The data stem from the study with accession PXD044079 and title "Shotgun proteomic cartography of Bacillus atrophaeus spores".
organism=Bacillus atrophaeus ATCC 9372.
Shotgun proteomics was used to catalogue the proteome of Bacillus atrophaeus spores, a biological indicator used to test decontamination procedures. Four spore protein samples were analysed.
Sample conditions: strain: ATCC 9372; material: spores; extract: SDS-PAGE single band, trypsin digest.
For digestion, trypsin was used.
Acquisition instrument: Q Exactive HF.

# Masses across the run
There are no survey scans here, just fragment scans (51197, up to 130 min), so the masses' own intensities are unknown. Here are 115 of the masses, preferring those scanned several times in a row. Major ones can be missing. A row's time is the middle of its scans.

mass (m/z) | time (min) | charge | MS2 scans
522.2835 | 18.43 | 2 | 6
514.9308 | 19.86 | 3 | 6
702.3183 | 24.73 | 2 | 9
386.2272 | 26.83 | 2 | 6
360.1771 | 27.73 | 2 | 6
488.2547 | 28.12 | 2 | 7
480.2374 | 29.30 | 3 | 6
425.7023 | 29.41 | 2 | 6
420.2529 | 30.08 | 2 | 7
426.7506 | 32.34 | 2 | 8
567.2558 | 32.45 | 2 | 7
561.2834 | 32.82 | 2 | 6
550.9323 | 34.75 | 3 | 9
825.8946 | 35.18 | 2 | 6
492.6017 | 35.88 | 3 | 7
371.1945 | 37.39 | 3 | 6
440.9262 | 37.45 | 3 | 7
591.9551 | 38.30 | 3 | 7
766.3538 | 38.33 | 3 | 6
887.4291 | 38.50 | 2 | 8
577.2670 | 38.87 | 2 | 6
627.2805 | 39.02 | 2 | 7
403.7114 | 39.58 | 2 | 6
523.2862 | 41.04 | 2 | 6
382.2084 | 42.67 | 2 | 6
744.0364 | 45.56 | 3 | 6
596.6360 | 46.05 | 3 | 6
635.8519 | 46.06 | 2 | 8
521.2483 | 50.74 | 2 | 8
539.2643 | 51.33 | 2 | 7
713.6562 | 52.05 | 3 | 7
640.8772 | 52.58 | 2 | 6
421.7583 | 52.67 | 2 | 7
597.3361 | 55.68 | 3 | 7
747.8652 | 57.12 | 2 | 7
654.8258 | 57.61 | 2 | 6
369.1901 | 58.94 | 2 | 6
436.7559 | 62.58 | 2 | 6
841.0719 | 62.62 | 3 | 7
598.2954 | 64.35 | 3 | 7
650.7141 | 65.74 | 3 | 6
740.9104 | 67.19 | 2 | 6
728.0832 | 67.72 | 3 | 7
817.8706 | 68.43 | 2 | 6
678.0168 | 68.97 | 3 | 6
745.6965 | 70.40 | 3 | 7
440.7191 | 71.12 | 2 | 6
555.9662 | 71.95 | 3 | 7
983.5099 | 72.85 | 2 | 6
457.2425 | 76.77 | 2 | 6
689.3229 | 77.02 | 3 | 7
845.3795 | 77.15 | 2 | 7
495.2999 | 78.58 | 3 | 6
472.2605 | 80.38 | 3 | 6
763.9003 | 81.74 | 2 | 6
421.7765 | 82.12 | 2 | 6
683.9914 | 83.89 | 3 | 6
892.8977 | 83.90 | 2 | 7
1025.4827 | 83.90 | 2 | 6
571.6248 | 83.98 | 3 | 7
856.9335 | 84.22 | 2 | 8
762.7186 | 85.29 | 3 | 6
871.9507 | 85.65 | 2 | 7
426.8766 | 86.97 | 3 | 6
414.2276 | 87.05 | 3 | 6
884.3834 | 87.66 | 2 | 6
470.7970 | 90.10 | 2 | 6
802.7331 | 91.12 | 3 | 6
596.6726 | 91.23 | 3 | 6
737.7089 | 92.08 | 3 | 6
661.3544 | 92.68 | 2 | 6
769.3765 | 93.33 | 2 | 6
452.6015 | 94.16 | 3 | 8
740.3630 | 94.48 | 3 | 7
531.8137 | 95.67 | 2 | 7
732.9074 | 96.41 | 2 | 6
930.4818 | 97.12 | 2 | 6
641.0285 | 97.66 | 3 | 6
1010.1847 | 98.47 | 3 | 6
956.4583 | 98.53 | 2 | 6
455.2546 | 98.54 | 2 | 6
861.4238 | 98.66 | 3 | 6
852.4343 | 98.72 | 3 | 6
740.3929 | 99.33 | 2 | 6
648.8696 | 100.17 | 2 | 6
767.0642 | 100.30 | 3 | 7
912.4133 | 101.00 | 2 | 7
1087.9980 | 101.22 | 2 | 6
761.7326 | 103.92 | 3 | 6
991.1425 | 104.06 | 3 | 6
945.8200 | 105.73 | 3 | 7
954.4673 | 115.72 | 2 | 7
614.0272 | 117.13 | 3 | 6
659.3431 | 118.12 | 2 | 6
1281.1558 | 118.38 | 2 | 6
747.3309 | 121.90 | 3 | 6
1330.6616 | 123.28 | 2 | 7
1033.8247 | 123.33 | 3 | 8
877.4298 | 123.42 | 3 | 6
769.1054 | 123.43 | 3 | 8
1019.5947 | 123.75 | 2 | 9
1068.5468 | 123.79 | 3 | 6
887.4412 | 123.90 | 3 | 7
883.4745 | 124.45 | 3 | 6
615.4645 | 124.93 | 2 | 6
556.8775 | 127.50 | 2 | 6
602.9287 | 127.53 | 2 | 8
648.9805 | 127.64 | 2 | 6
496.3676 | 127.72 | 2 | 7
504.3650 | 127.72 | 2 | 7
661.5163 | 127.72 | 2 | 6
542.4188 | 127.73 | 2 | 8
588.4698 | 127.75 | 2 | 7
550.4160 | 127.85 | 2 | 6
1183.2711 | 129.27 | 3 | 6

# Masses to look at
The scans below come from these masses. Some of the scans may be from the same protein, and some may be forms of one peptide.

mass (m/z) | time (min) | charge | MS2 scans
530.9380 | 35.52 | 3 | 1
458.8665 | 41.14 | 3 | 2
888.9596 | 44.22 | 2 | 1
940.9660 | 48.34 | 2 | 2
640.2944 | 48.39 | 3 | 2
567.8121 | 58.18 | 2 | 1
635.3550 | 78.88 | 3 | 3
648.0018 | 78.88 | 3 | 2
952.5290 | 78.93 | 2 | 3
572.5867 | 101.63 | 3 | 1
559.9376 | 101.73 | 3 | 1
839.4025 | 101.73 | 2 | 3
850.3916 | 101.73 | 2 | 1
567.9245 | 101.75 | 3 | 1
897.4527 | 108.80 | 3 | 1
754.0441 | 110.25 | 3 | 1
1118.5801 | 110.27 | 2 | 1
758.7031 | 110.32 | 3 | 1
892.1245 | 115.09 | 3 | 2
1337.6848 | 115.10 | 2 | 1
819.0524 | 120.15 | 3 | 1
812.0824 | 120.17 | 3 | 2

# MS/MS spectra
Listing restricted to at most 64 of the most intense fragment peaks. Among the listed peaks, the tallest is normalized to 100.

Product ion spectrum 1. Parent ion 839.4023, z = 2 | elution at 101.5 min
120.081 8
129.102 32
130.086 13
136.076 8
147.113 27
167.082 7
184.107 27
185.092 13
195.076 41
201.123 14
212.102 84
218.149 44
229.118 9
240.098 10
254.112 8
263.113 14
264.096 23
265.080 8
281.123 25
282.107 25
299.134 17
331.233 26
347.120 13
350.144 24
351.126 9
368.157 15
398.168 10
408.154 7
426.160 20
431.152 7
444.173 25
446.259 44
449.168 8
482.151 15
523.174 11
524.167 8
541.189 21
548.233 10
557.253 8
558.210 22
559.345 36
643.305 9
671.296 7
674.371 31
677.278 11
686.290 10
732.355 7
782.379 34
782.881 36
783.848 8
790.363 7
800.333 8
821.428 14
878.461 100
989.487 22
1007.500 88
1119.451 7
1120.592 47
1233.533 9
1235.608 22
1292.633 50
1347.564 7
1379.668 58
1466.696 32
Assignment: NPSSGDIEGFDIDIAK (prob. 0.99)
From: Glutamine ABC transporter (Glutamine-binding lipoprotein) (BATR1942_11435, A0ABM5LZH1)
Annotation: y1 (147.11), y2 (218.15), y3 (331.23), y4 (446.26), y5 (559.35), y6 (674.37), y8 (878.46), y9 (1007.50), y10 (1120.59), y11 (1235.61), y12 (1292.63), y13 (1379.67), y14 (1466.70), y15++ (782.38), b2 (212.10), b3 (299.13), b6 (558.21), b7 (671.30), b8 (800.33), b11 (1119.45), b13 (1347.56), y1-H2O (129.10), y1-NH3 (130.09), y2-NH3 (201.12), y9-H2O (989.49), b2-NH3 (195.08), b3-H2O (281.12), b3-NH3 (282.11), b4-H2O (368.16), b5-NH3 (426.16), b6-NH3 (541.19), a2 (184.11), a7 (643.31), internal-PS-H2O (167.08), internal-PS (185.09), internal-DI (229.12), internal-SSGD (347.12), internal-PSSGD (444.17), internal-EGFD (449.17), internal-PSSGDI (557.25), Imm-F (120.08), y15++ 13C (782.88)

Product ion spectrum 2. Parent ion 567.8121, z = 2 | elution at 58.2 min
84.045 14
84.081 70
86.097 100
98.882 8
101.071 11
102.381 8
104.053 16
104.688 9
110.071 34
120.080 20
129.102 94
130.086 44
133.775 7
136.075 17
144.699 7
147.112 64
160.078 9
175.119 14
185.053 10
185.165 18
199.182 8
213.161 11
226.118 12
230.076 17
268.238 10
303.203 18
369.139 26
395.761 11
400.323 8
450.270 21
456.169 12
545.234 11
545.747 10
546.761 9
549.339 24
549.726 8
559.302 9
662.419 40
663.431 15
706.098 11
Assignment: DNDKIVFGVK (prob. 0.99)
From: Glutamine ABC transporter (Glutamine-binding lipoprotein) (BATR1942_11435, A0ABM5LZH1)
Annotation: y1 (147.11), y3 (303.20), y4 (450.27), y5 (549.34), y6 (662.42), y7++ (395.76), b2 (230.08), y1-H2O (129.10), y1-NH3 (130.09), b4-NH3 (456.17), precursor-NH3++ (559.30), internal-IV-CO (185.17), internal-IV (213.16), Imm-K-NH3 (84.08), Imm-L/I (86.10), Imm-F (120.08)

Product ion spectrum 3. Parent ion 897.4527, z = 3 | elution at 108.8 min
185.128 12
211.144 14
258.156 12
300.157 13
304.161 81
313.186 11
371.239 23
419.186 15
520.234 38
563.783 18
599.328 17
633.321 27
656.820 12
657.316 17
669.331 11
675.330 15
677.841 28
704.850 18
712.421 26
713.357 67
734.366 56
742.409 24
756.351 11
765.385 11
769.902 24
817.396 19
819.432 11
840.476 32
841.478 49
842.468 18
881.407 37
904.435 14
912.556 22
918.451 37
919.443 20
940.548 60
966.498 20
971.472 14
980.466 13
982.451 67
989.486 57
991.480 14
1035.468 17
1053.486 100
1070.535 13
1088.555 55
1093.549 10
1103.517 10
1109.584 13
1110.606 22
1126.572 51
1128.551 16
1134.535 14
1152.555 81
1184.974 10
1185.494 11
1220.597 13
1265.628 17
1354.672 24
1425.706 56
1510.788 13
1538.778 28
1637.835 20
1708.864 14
Assignment: TRIPMLQNGDIDAIVATM[+15.9949]TITDER (prob. 0.99)
From: Glutamine ABC transporter (Glutamine-binding lipoprotein) (BATR1942_11435, A0ABM5LZH1)
Annotation: y2 (304.16), y3 (419.19), y4 (520.23), y5 (633.32), y6 (734.37), y7 (881.41), y8 (982.45), y9 (1053.49), y10 (1152.56), y11 (1265.63), b2 (258.16), b3 (371.24), b5 (599.33), b6 (712.42), b7 (840.48), b10 (1126.57), b10++ (563.78), b12 (1354.67), b12++ (677.84), b13 (1425.71), b13++ (713.36), b14 (1538.78), b14++ (769.90), b15++ (819.43), y8-CH4SO (918.45), y9-CH4SO (989.49), y9-H2O (1035.47), y10-CH4SO (1088.56), y10-H2O (1134.54), y20-NH3++ (1103.52), b12-NH3++ (669.33), b13-NH3++ (704.85), internal-AI (185.13), internal-IP (211.14), internal-IDA (300.16)

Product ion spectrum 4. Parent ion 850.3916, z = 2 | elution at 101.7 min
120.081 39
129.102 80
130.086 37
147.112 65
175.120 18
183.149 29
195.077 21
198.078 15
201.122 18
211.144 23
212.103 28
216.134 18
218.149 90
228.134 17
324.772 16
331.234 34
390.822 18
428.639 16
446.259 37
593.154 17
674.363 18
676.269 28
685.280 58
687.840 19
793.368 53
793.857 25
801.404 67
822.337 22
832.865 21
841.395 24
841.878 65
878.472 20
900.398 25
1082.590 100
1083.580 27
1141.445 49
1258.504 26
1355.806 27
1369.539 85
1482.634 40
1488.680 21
Relative to scan 1, this peptide measures about 21.98 Da heavier. Shared peaks include scan 1's b2, y1, y2, y3, y4, y6 and y8. Moved by the same mass, divided by the ion's charge: scan 1's b11 to 1141.45, b13 to 1369.54, y14 to 1488.68, y15++ to 793.37.
Assignment: NPSSGDIEGFDIDIAK and a sodium ion in place of a proton (+21.982 Da), position not fixed by the fragments (prob. 0.90)
From: Glutamine ABC transporter (Glutamine-binding lipoprotein) (BATR1942_11435, A0ABM5LZH1)
Annotation: y1 (147.11), y2 (218.15), y3 (331.23), y4 (446.26), y6 (674.36), y8 (878.47), y14 (1488.68), y15++ (793.37), b2 (212.10), b11 (1141.45), b13 (1369.54), b14 (1482.63), y1-H2O (129.10), y1-NH3 (130.09), y2-NH3 (201.12), b2-NH3 (195.08), precursor-H2O++ (841.40), precursor-NH3++ (841.88), Imm-F (120.08)

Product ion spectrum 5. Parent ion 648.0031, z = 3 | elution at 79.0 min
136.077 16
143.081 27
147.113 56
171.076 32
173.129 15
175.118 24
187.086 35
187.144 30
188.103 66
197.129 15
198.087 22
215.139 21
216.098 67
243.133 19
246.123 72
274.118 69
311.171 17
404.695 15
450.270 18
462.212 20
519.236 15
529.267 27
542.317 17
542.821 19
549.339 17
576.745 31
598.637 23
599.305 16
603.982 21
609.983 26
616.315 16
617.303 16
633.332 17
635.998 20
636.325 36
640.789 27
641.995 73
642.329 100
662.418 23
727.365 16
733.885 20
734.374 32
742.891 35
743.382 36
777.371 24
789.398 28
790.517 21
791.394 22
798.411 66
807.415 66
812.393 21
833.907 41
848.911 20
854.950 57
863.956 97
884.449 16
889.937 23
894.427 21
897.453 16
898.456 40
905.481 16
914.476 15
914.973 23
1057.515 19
Assignment: no reliable match

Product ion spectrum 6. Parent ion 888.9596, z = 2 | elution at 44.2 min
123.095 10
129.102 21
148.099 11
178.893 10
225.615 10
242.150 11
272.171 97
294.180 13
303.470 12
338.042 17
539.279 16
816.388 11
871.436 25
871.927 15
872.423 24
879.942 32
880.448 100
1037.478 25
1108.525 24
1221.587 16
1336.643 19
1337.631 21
Assignment: QLAKDIAGDENKAEFK (prob. 0.90)
From: Glutamine ABC transporter (Glutamine-binding lipoprotein) (BATR1942_11435, A0ABM5LZH1)
Annotation: y2 (294.18), y9 (1037.48), y10 (1108.53), y11 (1221.59), y12 (1336.64), b2 (242.15), y1-H2O (129.10), b5-NH3 (539.28), precursor-H2O++ (879.94), precursor-NH3++ (880.45)

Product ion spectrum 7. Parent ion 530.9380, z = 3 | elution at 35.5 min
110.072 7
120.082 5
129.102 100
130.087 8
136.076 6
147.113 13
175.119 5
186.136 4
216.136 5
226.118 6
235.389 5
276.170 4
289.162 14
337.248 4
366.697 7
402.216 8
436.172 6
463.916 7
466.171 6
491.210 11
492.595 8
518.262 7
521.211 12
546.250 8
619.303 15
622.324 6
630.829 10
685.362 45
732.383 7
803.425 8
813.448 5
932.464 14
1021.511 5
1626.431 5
Assignment: DSKNTLEAIKDNDK (prob. 0.99)
From: Glutamine ABC transporter (Glutamine-binding lipoprotein) (BATR1942_11435, A0ABM5LZH1)
Annotation: y1 (147.11), y4 (491.21), y5 (619.30), y6 (732.38), y6++ (366.70), y7 (803.43), y7++ (402.22), y8 (932.46), y11++ (630.83), y13+++ (492.60), b5 (546.25), y1-H2O (129.10), y1-NH3 (130.09)

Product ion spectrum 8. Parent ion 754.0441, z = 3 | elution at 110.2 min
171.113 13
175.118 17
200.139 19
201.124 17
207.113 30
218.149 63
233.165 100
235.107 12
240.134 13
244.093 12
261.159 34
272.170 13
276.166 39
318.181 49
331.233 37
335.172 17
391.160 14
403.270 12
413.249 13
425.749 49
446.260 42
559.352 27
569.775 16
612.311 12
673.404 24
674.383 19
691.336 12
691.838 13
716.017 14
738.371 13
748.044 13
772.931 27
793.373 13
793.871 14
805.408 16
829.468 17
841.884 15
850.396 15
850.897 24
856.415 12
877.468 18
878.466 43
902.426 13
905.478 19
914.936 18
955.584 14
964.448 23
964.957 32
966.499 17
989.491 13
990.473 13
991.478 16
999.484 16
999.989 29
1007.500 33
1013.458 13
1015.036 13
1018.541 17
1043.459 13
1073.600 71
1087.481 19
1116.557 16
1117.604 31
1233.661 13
Against scan 1, this peptide measures about 582.32 Da heavier. Shared peaks include that scan's y2, y3, y4, y6, y8 and y9.
Assignment: LFGLKNPSSGDIEGFDIDIAK + an aluminium ion in place of three protons (+23.958 Da) (site open) (prob. 0.90)
From: Glutamine ABC transporter (Glutamine-binding lipoprotein) (BATR1942_11435, A0ABM5LZH1)
Annotation: y2 (218.15), y3 (331.23), y4 (446.26), y6 (674.38), y8 (878.47), y9 (1007.50), b2 (261.16), b3 (318.18), b5 (559.35), b6 (673.40), b13++ (691.84), b15++ (793.87), y2-H2O (200.14), y2-NH3 (201.12), y9-H2O (989.49), y9-NH3 (990.47), y19-H2O++ (991.48), b4-H2O (413.25), b19-NH3++ (1013.46), a2 (233.17), precursor-H2O+++ (748.04), internal-GL (171.11)

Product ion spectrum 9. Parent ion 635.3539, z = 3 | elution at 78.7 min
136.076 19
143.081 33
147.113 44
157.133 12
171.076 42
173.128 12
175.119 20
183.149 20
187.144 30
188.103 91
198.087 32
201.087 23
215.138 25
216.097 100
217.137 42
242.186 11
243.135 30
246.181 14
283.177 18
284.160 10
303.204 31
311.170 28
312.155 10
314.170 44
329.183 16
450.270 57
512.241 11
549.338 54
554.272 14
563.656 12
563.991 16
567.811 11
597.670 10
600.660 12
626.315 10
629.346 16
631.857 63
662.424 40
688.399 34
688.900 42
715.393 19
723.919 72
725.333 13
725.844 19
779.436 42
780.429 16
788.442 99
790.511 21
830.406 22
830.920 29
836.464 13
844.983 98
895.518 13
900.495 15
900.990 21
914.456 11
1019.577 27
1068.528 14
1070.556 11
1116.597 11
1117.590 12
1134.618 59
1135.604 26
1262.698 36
Relative to scan 2, the neutral mass is about 769.43 Da heavier. Shared peaks include that scan's y1, y3, y4, y5 and y6.
Assignment: NTLEAIKDNDKIVFGVK (prob. 0.99)
From: Glutamine ABC transporter (Glutamine-binding lipoprotein) (BATR1942_11435, A0ABM5LZH1)
Annotation: y1 (147.11), y2 (246.18), y3 (303.20), y4 (450.27), y5 (549.34), y6 (662.42), y7 (790.51), y9 (1019.58), y10 (1134.62), y10++ (567.81), y11 (1262.70), y11++ (631.86), y12++ (688.40), y13++ (723.92), y14++ (788.44), y15++ (844.98), y15+++ (563.66), y16++ (895.52), b2 (216.10), b3 (329.18), y10-H2O (1116.60), y10-NH3 (1117.59), y14-H2O++ (779.44), y15-NH3++ (836.46), b2-H2O (198.09), b3-H2O (311.17), b3-NH3 (312.16), b5-NH3 (512.24), a2 (188.10), precursor-H2O+++ (629.35), internal-TL-CO (187.14), internal-EA (201.09), internal-TL (215.14), internal-IK (242.19), internal-LE (243.14), internal-LEA (314.17), y15+++ 13C (563.99), y12++ 13C (688.90)

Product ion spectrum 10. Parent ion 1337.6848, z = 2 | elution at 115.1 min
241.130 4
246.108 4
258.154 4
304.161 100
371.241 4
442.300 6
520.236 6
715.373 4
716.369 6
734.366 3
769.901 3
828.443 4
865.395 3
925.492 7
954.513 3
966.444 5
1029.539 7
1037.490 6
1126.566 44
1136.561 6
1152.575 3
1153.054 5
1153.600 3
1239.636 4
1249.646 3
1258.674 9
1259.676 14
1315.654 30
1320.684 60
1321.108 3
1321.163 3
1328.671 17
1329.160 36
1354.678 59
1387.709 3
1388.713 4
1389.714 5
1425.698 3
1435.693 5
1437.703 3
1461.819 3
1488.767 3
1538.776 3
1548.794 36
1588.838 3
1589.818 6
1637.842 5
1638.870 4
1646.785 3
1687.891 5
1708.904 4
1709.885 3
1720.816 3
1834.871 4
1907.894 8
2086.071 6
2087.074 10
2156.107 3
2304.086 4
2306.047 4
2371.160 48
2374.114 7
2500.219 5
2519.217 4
Against scan 3, the neutral mass is about 15.98 Da lighter. Shared peaks include scan 3's b10, b12, b13, b14, b14++, y2, y4 and y6. Moved by the same mass: scan 3's y9 to 1037.49, y10 to 1136.56, y11 to 1249.65.
Assignment: TRIPMLQNGDIDAIVATMTITDER (prob. 0.99)
From: Glutamine ABC transporter (Glutamine-binding lipoprotein) (BATR1942_11435, A0ABM5LZH1)
Annotation: y2 (304.16), y4 (520.24), y6 (734.37), y7 (865.40), y8 (966.44), y9 (1037.49), y10 (1136.56), y11 (1249.65), y12 (1320.68), y13 (1435.69), y14 (1548.79), y16 (1720.82), y17 (1834.87), y21 (2304.09), y21++ (1152.58), b2 (258.15), b3 (371.24), b8 (954.51), b10 (1126.57), b11 (1239.64), b12 (1354.68), b13 (1425.70), b14 (1538.78), b14++ (769.90), b15 (1637.84), b16 (1708.90), b22 (2371.16), b23 (2500.22), y6-H2O (716.37), y15-NH3 (1646.79), b2-NH3 (241.13), precursor-H2O++ (1328.67), precursor-NH3++ (1329.16)

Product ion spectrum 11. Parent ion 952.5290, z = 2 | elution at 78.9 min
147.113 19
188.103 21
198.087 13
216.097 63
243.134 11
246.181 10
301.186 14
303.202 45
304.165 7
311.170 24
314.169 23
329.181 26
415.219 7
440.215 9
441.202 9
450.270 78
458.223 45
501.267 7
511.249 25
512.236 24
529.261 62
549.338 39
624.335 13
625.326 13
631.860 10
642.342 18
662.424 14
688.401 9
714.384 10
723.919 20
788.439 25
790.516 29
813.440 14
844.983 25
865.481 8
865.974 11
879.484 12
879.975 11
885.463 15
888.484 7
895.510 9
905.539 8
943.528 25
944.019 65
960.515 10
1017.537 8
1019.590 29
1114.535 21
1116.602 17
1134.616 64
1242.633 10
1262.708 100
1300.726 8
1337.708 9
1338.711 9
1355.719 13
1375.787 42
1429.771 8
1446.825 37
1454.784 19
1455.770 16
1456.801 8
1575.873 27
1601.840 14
Same neutral mass as scan 9, in a different charge state and at about the same time. Shared peaks include that scan's y10, y11, y11++, y12++, y13++, y14++, y15++ and y16++.
Assignment: NTLEAIKDNDKIVFGVK (prob. 0.99)
From: Glutamine ABC transporter (Glutamine-binding lipoprotein) (BATR1942_11435, A0ABM5LZH1)
Annotation: y1 (147.11), y2 (246.18), y3 (303.20), y4 (450.27), y5 (549.34), y6 (662.42), y7 (790.52), y8 (905.54), y9 (1019.59), y10 (1134.62), y11 (1262.71), y11++ (631.86), y12 (1375.79), y12++ (688.40), y13 (1446.83), y13++ (723.92), y14 (1575.87), y14++ (788.44), y15++ (844.98), y16++ (895.51), b2 (216.10), b3 (329.18), b4 (458.22), b5 (529.26), b6 (642.34), b8 (885.46), b10 (1114.54), b11 (1242.63), b12 (1355.72), b13 (1454.78), b14 (1601.84), b16++ (879.48), y10-H2O (1116.60), b2-H2O (198.09), b3-H2O (311.17), b4-H2O (440.22), b4-NH3 (441.20), b5-H2O (511.25), b5-NH3 (512.24), b6-H2O (624.34), b12-H2O (1337.71), a2 (188.10), a3 (301.19), a5 (501.27), precursor-H2O++ (943.53), precursor-NH3++ (944.02), internal-LE (243.13), internal-VFG (304.17), internal-LEA (314.17), internal-TLEA (415.22), b12-H2O 13C (1338.71)

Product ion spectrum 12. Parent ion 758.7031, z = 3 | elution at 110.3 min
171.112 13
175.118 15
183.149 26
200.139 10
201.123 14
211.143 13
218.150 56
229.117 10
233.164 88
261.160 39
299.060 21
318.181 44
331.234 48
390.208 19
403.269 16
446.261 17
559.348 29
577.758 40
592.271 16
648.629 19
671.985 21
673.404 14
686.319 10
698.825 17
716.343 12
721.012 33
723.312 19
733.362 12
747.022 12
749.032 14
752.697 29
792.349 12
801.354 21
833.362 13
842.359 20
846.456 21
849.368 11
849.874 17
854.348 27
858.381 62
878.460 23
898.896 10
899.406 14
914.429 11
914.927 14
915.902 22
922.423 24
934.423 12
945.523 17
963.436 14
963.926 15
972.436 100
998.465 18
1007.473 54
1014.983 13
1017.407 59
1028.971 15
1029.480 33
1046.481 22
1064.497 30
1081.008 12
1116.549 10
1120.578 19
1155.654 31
Compared with scan 8, the neutral mass is about 13.98 Da heavier. The peaks in common include that scan's b2, b3, b6, y2, y3, y4 and y8. Moved by the same mass, divided by the ion's charge: that scan's b13++ to 698.83.
Assignment: LFGLKNPSSGDIEGFDIDIAK, carrying a calcium ion in place of two protons (+37.947 Da) at an undetermined site (prob. 0.90)
From: Glutamine ABC transporter (Glutamine-binding lipoprotein) (BATR1942_11435, A0ABM5LZH1)
Annotation: y2 (218.15), y3 (331.23), y4 (446.26), y5 (559.35), y8 (878.46), y10 (1120.58), y15++ (801.35), y17++ (922.42), y19++ (1007.47), y19+++ (671.99), y20++ (1081.01), y20+++ (721.01), b2 (261.16), b3 (318.18), b6 (673.40), b11++ (577.76), b13++ (698.83), b16++ (858.38), b17++ (914.93), b18++ (972.44), b19++ (1028.97), b20++ (1064.50), y2-H2O (200.14), y2-NH3 (201.12), y19-H2O++ (998.47), b15-NH3++ (792.35), b16-NH3++ (849.87), b18-H2O++ (963.44), b18-NH3++ (963.93), a2 (233.16), precursor-H2O+++ (752.70), internal-GL (171.11), internal-DI (229.12), b19++ 13C (1029.48)

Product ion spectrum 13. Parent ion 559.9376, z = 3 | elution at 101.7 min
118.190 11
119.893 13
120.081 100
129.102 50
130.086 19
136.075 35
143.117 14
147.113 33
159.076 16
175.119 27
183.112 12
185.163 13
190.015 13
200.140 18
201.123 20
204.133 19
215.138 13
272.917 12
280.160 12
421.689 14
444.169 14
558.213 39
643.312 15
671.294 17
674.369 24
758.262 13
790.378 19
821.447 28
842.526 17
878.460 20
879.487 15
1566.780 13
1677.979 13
Same neutral mass as scan 1, in a different charge state and at about the same time. Shared peaks include scan 1's b6, b7, y1, y6 and y8.
Assignment: NPSSGDIEGFDIDIAK (prob. 0.90)
From: Glutamine ABC transporter (Glutamine-binding lipoprotein) (BATR1942_11435, A0ABM5LZH1)
Annotation: y1 (147.11), y6 (674.37), y7 (821.45), y8 (878.46), b6 (558.21), b7 (671.29), y1-H2O (129.10), y1-NH3 (130.09), y2-H2O (200.14), y2-NH3 (201.12), internal-PSSGD (444.17), Imm-F (120.08)

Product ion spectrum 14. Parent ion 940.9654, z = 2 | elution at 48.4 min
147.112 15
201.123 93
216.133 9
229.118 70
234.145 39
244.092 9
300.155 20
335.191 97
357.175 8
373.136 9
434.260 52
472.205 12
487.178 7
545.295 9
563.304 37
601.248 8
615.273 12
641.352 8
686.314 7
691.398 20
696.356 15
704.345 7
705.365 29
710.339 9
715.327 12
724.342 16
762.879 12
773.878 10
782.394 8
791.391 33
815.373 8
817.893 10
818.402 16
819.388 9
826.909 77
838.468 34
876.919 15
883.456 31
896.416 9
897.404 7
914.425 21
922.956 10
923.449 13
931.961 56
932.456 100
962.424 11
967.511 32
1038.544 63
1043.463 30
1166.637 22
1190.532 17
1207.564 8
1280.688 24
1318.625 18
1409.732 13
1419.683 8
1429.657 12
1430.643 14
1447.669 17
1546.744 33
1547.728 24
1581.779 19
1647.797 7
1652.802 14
Assignment: DIAGDENKAEFKEVTSK (prob. 0.99)
From: Glutamine ABC transporter (Glutamine-binding lipoprotein) (BATR1942_11435, A0ABM5LZH1)
Annotation: y1 (147.11), y2 (234.15), y3 (335.19), y4 (434.26), y5 (563.30), y6 (691.40), y7 (838.47), y8 (967.51), y9 (1038.54), y10 (1166.64), y11 (1280.69), y12 (1409.73), y12++ (705.37), y13++ (762.88), y14 (1581.78), y14++ (791.39), y15 (1652.80), y15++ (826.91), y16++ (883.46), b2 (229.12), b3 (300.16), b4 (357.18), b5 (472.21), b6 (601.25), b9 (914.43), b10 (1043.46), b11 (1190.53), b12 (1318.63), b13 (1447.67), b13++ (724.34), b14 (1546.74), b14++ (773.88), b15 (1647.80), y2-H2O (216.13), y5-H2O (545.30), y12-H2O++ (696.36), y14-H2O++ (782.39), y15-H2O++ (817.89), y15-NH3++ (818.40), b9-H2O (896.42), b9-NH3 (897.40), b13-H2O (1429.66), b13-NH3 (1430.64), b13-H2O++ (715.33), a2 (201.12), a13 (1419.68), precursor-H2O++ (931.96), precursor-NH3++ (932.46), internal-EN (244.09), internal-AGDE (373.14)

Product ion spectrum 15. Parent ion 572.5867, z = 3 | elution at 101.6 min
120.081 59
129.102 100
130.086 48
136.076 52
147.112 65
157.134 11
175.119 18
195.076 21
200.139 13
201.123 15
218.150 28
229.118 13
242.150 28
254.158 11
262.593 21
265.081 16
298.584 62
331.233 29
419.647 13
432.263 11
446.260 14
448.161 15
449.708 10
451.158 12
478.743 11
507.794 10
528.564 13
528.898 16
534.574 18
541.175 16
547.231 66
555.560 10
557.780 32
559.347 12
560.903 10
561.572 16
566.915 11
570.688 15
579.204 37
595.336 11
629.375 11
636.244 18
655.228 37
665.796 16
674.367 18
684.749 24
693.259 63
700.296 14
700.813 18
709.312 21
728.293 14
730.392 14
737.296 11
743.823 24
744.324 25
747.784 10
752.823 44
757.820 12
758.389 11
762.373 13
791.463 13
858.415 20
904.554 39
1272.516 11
Relative to scan 1, this peptide measures about 37.95 Da heavier. The peaks in common include that scan's y1, y2, y3, y4, y5 and y6.
Assignment: NPSSGDIEGFDIDIAK and a calcium ion in place of two protons (+37.947 Da), position not fixed by the fragments (prob. 0.90)
From: Glutamine ABC transporter (Glutamine-binding lipoprotein) (BATR1942_11435, A0ABM5LZH1)
Annotation: y1 (147.11), y2 (218.15), y3 (331.23), y4 (446.26), y5 (559.35), y6 (674.37), y12++ (665.80), y13++ (709.31), y14++ (752.82), y15+++ (534.57), y1-H2O (129.10), y1-NH3 (130.09), y2-H2O (200.14), y2-NH3 (201.12), y13-H2O++ (700.30), y14-H2O++ (743.82), y14-NH3++ (744.32), b2-NH3 (195.08), precursor-NH3+++ (566.92), Imm-F (120.08)

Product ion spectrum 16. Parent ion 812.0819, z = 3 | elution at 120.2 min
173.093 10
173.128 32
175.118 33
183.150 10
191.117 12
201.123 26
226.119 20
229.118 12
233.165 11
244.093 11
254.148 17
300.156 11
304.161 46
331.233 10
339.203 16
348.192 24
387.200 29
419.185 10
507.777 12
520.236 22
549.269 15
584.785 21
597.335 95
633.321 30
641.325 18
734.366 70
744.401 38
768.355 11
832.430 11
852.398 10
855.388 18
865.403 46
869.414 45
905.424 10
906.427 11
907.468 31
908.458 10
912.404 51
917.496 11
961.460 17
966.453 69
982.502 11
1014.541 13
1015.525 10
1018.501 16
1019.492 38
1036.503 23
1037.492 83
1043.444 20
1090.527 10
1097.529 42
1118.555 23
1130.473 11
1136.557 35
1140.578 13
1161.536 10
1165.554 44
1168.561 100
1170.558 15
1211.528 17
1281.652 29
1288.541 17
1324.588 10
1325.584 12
Assignment: IPM[+15.9949]LQNGDIDAIVATMTITDER isolated at M+1 (prob. 0.90)
From: Glutamine ABC transporter (Glutamine-binding lipoprotein) (BATR1942_11435, A0ABM5LZH1)
Annotation: y1 (175.12), y2 (304.16), y3 (419.19), y4 (520.24), y5 (633.32), y6 (734.37), y7 (865.40), y8 (966.45), y9 (1037.49), y10 (1136.56), y9-H2O (1019.49), y10-H2O (1118.56), y16-NH3++ (852.40), a2 (183.15), internal-IDA (300.16)

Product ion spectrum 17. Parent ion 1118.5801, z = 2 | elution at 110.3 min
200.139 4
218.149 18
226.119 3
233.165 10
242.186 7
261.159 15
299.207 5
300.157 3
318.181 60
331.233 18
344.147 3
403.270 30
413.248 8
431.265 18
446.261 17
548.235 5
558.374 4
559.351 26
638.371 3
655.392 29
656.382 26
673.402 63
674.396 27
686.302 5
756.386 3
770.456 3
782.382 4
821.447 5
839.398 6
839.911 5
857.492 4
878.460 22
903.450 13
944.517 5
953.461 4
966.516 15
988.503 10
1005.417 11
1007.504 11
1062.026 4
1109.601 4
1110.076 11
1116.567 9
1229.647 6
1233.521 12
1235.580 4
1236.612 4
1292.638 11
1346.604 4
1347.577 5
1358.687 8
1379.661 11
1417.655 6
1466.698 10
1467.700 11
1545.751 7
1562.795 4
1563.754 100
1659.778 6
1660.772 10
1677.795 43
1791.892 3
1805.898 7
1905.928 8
Against scan 8, the neutral mass is about 23.96 Da lighter. The peaks in common include scan 8's b3, b5, b6, y2, y3, y4, y8 and y9.
Assignment: LFGLKNPSSGDIEGFDIDIAK (prob. 0.99)
From: Glutamine ABC transporter (Glutamine-binding lipoprotein) (BATR1942_11435, A0ABM5LZH1)
Annotation: y2 (218.15), y3 (331.23), y4 (446.26), y7 (821.45), y8 (878.46), y9 (1007.50), y12 (1292.64), y13 (1379.66), y14 (1466.70), y15 (1563.75), y15++ (782.38), y17 (1805.90), y17++ (903.45), y19++ (988.50), y20++ (1062.03), b2 (261.16), b3 (318.18), b4 (431.27), b5 (559.35), b6 (673.40), b7 (770.46), b8 (857.49), b9 (944.52), b11 (1116.57), b12 (1229.65), b13 (1358.69), b15 (1562.80), b16 (1677.80), b16++ (839.40), b18 (1905.93), b18++ (953.46), y2-H2O (200.14), b4-H2O (413.25), b6-H2O (655.39), b6-NH3 (656.38), b15-NH3 (1545.75), b16-H2O (1659.78), b16-NH3 (1660.77), a2 (233.17), a4 (403.27), precursor-NH3++ (1110.08), internal-LK (242.19), internal-GLK (299.21), internal-IEG (300.16), internal-DID (344.15), y14 13C (1467.70)

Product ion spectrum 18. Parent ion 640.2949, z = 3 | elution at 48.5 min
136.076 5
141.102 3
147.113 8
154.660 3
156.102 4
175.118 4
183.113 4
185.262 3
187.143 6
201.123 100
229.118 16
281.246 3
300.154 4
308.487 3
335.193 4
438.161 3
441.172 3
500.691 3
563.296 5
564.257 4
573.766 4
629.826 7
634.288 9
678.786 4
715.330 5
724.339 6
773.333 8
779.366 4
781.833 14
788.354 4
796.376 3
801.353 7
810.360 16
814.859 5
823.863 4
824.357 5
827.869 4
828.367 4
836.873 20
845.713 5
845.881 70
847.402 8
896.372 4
Assignment: DIAGDENKAEFKEVTSK, carrying a calcium ion in place of two protons (+37.947 Da) at an undetermined site (prob. 0.40); else another sequence or form (prob. 0.60)
From: Glutamine ABC transporter (Glutamine-binding lipoprotein) (BATR1942_11435, A0ABM5LZH1), if the peptide is right
Annotation: y1 (147.11), y3 (335.19), y5 (563.30), y12++ (724.34), y14++ (810.36), y15++ (845.88), y15+++ (564.26), b2 (229.12), b3 (300.15), b8++ (441.17), b12++ (678.79), y12-H2O++ (715.33), y13-NH3++ (773.33), y14-H2O++ (801.35), y15-H2O++ (836.87), a2 (201.12), precursor-H2O+++ (634.29)

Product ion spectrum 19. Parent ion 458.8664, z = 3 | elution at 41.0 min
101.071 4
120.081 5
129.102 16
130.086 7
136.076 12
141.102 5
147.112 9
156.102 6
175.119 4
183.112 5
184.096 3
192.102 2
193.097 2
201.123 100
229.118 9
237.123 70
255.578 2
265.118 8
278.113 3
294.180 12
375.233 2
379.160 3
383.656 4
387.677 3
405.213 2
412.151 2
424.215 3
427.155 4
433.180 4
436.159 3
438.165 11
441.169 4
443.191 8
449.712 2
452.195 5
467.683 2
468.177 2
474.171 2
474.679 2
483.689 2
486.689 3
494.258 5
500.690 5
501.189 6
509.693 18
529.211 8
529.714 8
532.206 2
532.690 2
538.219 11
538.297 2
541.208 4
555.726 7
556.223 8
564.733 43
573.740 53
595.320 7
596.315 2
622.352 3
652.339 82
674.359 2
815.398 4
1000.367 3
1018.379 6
Relative to scan 14, this peptide measures about 506.34 Da lighter. Recurring here: scan 14's b2 and y1. Shifted by that mass, divided by the ion's charge: scan 14's y12++ to 452.20 (y7++ here), y14++ to 538.22 (y9++ here), y15++ to 573.74 (y10++ here).
Assignment: DIAGDENKAEFK with a calcium ion in place of two protons (+37.947 Da); the site is not settled (prob. 0.90)
From: Glutamine ABC transporter (Glutamine-binding lipoprotein) (BATR1942_11435, A0ABM5LZH1)
Annotation: y1 (147.11), y2 (294.18), y4 (494.26), y5 (622.35), y7++ (452.20), y9++ (538.22), y10++ (573.74), b2 (229.12), b8++ (441.17), b10++ (541.21), y1-H2O (129.10), y1-NH3 (130.09), y3-H2O (405.21), y7-H2O++ (443.19), y9-H2O++ (529.21), y10-H2O++ (564.73), b9-H2O++ (467.68), b9-NH3++ (468.18), b10-H2O++ (532.21), b10-NH3++ (532.69), a2 (201.12), Imm-F (120.08), y9-H2O++ 13C (529.71)

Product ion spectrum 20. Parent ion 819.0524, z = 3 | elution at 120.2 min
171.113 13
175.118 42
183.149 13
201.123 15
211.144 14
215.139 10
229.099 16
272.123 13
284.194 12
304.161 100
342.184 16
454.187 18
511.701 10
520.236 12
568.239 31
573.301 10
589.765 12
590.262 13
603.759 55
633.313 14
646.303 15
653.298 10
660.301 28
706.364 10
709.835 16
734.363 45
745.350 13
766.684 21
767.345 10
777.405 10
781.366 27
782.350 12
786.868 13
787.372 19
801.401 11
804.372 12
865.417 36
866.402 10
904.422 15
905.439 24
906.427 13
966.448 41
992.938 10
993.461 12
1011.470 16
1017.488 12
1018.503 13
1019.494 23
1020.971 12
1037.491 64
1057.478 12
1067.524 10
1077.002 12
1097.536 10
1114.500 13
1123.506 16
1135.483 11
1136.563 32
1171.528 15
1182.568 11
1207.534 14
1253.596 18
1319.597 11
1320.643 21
Compared with scan 10, this peptide measures about 219.22 Da lighter. Recurring here: that scan's y2, y4, y6, y8, y9 and y10. Shifted by that mass: that scan's b12 to 1135.48 (b10 here).
Assignment: IPMLQNGDIDAIVATMTITDER, carrying a calcium ion in place of two protons (+37.947 Da) at an undetermined site (prob. 0.90)
From: Glutamine ABC transporter (Glutamine-binding lipoprotein) (BATR1942_11435, A0ABM5LZH1)
Annotation: y1 (175.12), y2 (304.16), y4 (520.24), y5 (633.31), y6 (734.36), y7 (865.42), y8 (966.45), y9 (1037.49), y10 (1136.56), y19++ (1057.48), y21++ (1171.53), b2 (211.14), b3 (342.18), b10 (1135.48), b12 (1319.60), y9-H2O (1019.49), y13-NH3++ (709.84), y20-NH3++ (1114.50), a2 (183.15), internal-VA (171.11), internal-TI (215.14), internal-PM (229.10), internal-AIV (284.19)

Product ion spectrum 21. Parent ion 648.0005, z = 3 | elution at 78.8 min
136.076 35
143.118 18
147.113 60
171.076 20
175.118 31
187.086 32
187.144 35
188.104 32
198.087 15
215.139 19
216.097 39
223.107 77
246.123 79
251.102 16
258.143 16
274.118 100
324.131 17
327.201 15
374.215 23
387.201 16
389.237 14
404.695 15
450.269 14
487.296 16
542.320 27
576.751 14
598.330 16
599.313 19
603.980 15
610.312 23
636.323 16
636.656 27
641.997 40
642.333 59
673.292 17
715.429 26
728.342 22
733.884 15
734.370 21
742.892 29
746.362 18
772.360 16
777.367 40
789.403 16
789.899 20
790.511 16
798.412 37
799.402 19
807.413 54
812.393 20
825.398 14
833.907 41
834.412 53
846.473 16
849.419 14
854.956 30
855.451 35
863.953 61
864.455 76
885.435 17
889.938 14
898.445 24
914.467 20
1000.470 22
Compared with scan 11, the neutral mass is about 37.94 Da heavier. Recurring here: scan 11's b2, b6, y1, y4 and y7. Moved by the same mass, divided by the ion's charge: that scan's b16++ to 898.45, y13++ to 742.89, y14++ to 807.41, y15++ to 863.95, y16++ to 914.47.
Assignment: NTLEAIKDNDKIVFGVK with a calcium ion in place of two protons (+37.947 Da) (unlocalised) (prob. 0.90)
From: Glutamine ABC transporter (Glutamine-binding lipoprotein) (BATR1942_11435, A0ABM5LZH1)
Annotation: y1 (147.11), y4 (450.27), y7 (790.51), y13++ (742.89), y14++ (807.41), y15++ (863.95), y16++ (914.47), b2 (216.10), b6 (642.33), b10++ (576.75), b16++ (898.45), y13-H2O++ (733.88), y13-NH3++ (734.37), y14-H2O++ (798.41), y15-H2O++ (854.96), y15-NH3++ (855.45), b2-H2O (198.09), b16-NH3++ (889.94), a2 (188.10), precursor-H2O+++ (642.00), y15++ 13C (864.46)

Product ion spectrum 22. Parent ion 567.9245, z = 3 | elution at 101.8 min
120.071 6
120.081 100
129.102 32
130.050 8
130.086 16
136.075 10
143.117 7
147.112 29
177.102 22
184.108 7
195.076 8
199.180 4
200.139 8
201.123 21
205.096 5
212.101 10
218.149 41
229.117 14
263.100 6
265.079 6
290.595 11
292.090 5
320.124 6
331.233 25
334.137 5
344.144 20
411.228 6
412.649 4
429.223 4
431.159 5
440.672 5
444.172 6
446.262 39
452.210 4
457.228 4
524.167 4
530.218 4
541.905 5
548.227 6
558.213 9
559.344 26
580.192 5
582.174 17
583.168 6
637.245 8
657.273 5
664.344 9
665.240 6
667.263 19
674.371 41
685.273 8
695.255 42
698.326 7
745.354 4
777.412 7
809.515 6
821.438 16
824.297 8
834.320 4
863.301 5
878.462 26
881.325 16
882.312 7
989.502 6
Compared with scan 13, the neutral mass is about 23.96 Da heavier. The peaks in common include that scan's y1, y6, y7 and y8. Shifted by that mass: that scan's b6 to 582.17, b7 to 695.26.
Assignment: NPSSGDIEGFDIDIAK, carrying an aluminium ion in place of three protons (+23.958 Da) at an undetermined site (prob. 0.90)
From: Glutamine ABC transporter (Glutamine-binding lipoprotein) (BATR1942_11435, A0ABM5LZH1)
Annotation: y1 (147.11), y2 (218.15), y3 (331.23), y4 (446.26), y5 (559.34), y6 (674.37), y7 (821.44), y8 (878.46), b2 (212.10), b6 (582.17), b7 (695.26), b8 (824.30), b9 (881.33), y1-H2O (129.10), y1-NH3 (130.09), y2-H2O (200.14), y2-NH3 (201.12), b2-NH3 (195.08), b9-H2O (863.30), a2 (184.11), a7 (667.26), internal-GF-CO (177.10), internal-GF (205.10), internal-DI (229.12), internal-FD (263.10), internal-GFD (320.12), internal-EGF (334.14), internal-DID (344.14), internal-DIDI (457.23), Imm-F (120.08)

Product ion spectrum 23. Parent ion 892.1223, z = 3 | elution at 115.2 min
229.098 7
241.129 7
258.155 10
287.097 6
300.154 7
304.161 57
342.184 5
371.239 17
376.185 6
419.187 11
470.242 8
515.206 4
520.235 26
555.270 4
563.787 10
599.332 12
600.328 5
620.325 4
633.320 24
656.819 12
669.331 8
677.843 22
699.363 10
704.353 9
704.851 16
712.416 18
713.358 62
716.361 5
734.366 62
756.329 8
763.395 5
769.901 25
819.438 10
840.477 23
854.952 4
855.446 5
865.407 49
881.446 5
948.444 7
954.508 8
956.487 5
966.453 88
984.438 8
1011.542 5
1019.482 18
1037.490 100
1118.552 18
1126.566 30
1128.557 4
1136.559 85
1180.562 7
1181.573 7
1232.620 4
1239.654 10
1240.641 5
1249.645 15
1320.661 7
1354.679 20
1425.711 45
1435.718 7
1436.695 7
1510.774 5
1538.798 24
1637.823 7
Same neutral mass as scan 10, at another charge and at about the same time. The peaks in common include that scan's y4, y6, y7, y8, y9, y10, y11 and y13.
Assignment: TRIPMLQNGDIDAIVATMTITDER (prob. 0.99)
From: Glutamine ABC transporter (Glutamine-binding lipoprotein) (BATR1942_11435, A0ABM5LZH1)
Annotation: y2 (304.16), y3 (419.19), y4 (520.24), y5 (633.32), y6 (734.37), y7 (865.41), y8 (966.45), y9 (1037.49), y10 (1136.56), y11 (1249.65), y13 (1435.72), b2 (258.16), b3 (371.24), b5 (599.33), b6 (712.42), b7 (840.48), b8 (954.51), b9 (1011.54), b10 (1126.57), b10++ (563.79), b11 (1239.65), b11++ (620.33), b12 (1354.68), b12++ (677.84), b13 (1425.71), b13++ (713.36), b14 (1538.80), b14++ (769.90), b15++ (819.44), b16++ (854.95), y6-H2O (716.36), y8-H2O (948.44), y9-H2O (1019.48), y10-H2O (1118.55), y11-NH3 (1232.62), b2-NH3 (241.13), b10-NH3++ (555.27), b12-NH3++ (669.33), b13-H2O++ (704.35), b13-NH3++ (704.85), internal-NGD (287.10), internal-IDA (300.15), internal-IPM (342.18), internal-PMLQ (470.24), b16++ 13C (855.45)

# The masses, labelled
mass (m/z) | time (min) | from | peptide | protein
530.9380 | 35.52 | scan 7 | DSKNTLEAIKDNDK | Glutamine ABC transporter (Glutamine-binding lipoprotein) (A0ABM5LZH1)
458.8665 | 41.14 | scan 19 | DIAGDENKAEFK + a calcium ion in place of two protons (+37.947 Da) (site open) | Glutamine ABC transporter (Glutamine-binding lipoprotein) (A0ABM5LZH1)
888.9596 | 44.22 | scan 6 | QLAKDIAGDENKAEFK | Glutamine ABC transporter (Glutamine-binding lipoprotein) (A0ABM5LZH1)
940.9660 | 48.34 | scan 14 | DIAGDENKAEFKEVTSK | Glutamine ABC transporter (Glutamine-binding lipoprotein) (A0ABM5LZH1)
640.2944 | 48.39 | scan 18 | DIAGDENKAEFKEVTSK with a calcium ion in place of two protons (+37.947 Da) (unlocalised) (only a guess) | Glutamine ABC transporter (Glutamine-binding lipoprotein) (A0ABM5LZH1), if the peptide is right
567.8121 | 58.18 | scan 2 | DNDKIVFGVK | Glutamine ABC transporter (Glutamine-binding lipoprotein) (A0ABM5LZH1)
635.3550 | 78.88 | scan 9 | NTLEAIKDNDKIVFGVK | Glutamine ABC transporter (Glutamine-binding lipoprotein) (A0ABM5LZH1)
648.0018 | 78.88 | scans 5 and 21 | NTLEAIKDNDKIVFGVK with a calcium ion in place of two protons (+37.947 Da); the site is not settled | Glutamine ABC transporter (Glutamine-binding lipoprotein) (A0ABM5LZH1)
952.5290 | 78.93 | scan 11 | NTLEAIKDNDKIVFGVK | Glutamine ABC transporter (Glutamine-binding lipoprotein) (A0ABM5LZH1)
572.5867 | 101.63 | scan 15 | NPSSGDIEGFDIDIAK plus a calcium ion in place of two protons (+37.947 Da), site not determined | Glutamine ABC transporter (Glutamine-binding lipoprotein) (A0ABM5LZH1)
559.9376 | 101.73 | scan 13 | NPSSGDIEGFDIDIAK | Glutamine ABC transporter (Glutamine-binding lipoprotein) (A0ABM5LZH1)
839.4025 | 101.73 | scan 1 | NPSSGDIEGFDIDIAK | Glutamine ABC transporter (Glutamine-binding lipoprotein) (A0ABM5LZH1)
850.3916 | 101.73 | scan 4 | NPSSGDIEGFDIDIAK with a sodium ion in place of a proton (+21.982 Da) (unlocalised) | Glutamine ABC transporter (Glutamine-binding lipoprotein) (A0ABM5LZH1)
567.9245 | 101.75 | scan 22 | NPSSGDIEGFDIDIAK with an aluminium ion in place of three protons (+23.958 Da) (unlocalised) | Glutamine ABC transporter (Glutamine-binding lipoprotein) (A0ABM5LZH1)
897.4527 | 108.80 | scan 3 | TRIPMLQNGDIDAIVATM[+15.9949]TITDER | Glutamine ABC transporter (Glutamine-binding lipoprotein) (A0ABM5LZH1)
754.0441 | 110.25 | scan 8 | LFGLKNPSSGDIEGFDIDIAK + an aluminium ion in place of three protons (+23.958 Da) (site open) | Glutamine ABC transporter (Glutamine-binding lipoprotein) (A0ABM5LZH1)
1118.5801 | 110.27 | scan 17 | LFGLKNPSSGDIEGFDIDIAK | Glutamine ABC transporter (Glutamine-binding lipoprotein) (A0ABM5LZH1)
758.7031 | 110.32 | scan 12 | LFGLKNPSSGDIEGFDIDIAK plus a calcium ion in place of two protons (+37.947 Da), site not determined | Glutamine ABC transporter (Glutamine-binding lipoprotein) (A0ABM5LZH1)
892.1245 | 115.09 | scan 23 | TRIPMLQNGDIDAIVATMTITDER | Glutamine ABC transporter (Glutamine-binding lipoprotein) (A0ABM5LZH1)
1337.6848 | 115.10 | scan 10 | TRIPMLQNGDIDAIVATMTITDER | Glutamine ABC transporter (Glutamine-binding lipoprotein) (A0ABM5LZH1)
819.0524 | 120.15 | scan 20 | IPMLQNGDIDAIVATMTITDER and a calcium ion in place of two protons (+37.947 Da), position not fixed by the fragments | Glutamine ABC transporter (Glutamine-binding lipoprotein) (A0ABM5LZH1)
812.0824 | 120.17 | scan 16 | IPM[+15.9949]LQNGDIDAIVATMTITDER isolated at M+1 | Glutamine ABC transporter (Glutamine-binding lipoprotein) (A0ABM5LZH1)

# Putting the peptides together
- Scans 1, 2, 3, 4, 6, 7, 8, 9, 10, 11, 12, 13, 14, 15, 16, 17, 19, 20, 21, 22 and 23: 10 peptides of Glutamine ABC transporter (Glutamine-binding lipoprotein) (BATR1942_11435, A0ABM5LZH1). These scans cover residues 36-55 and 60-125 of its 275 residues. Scan 18 may belong here too.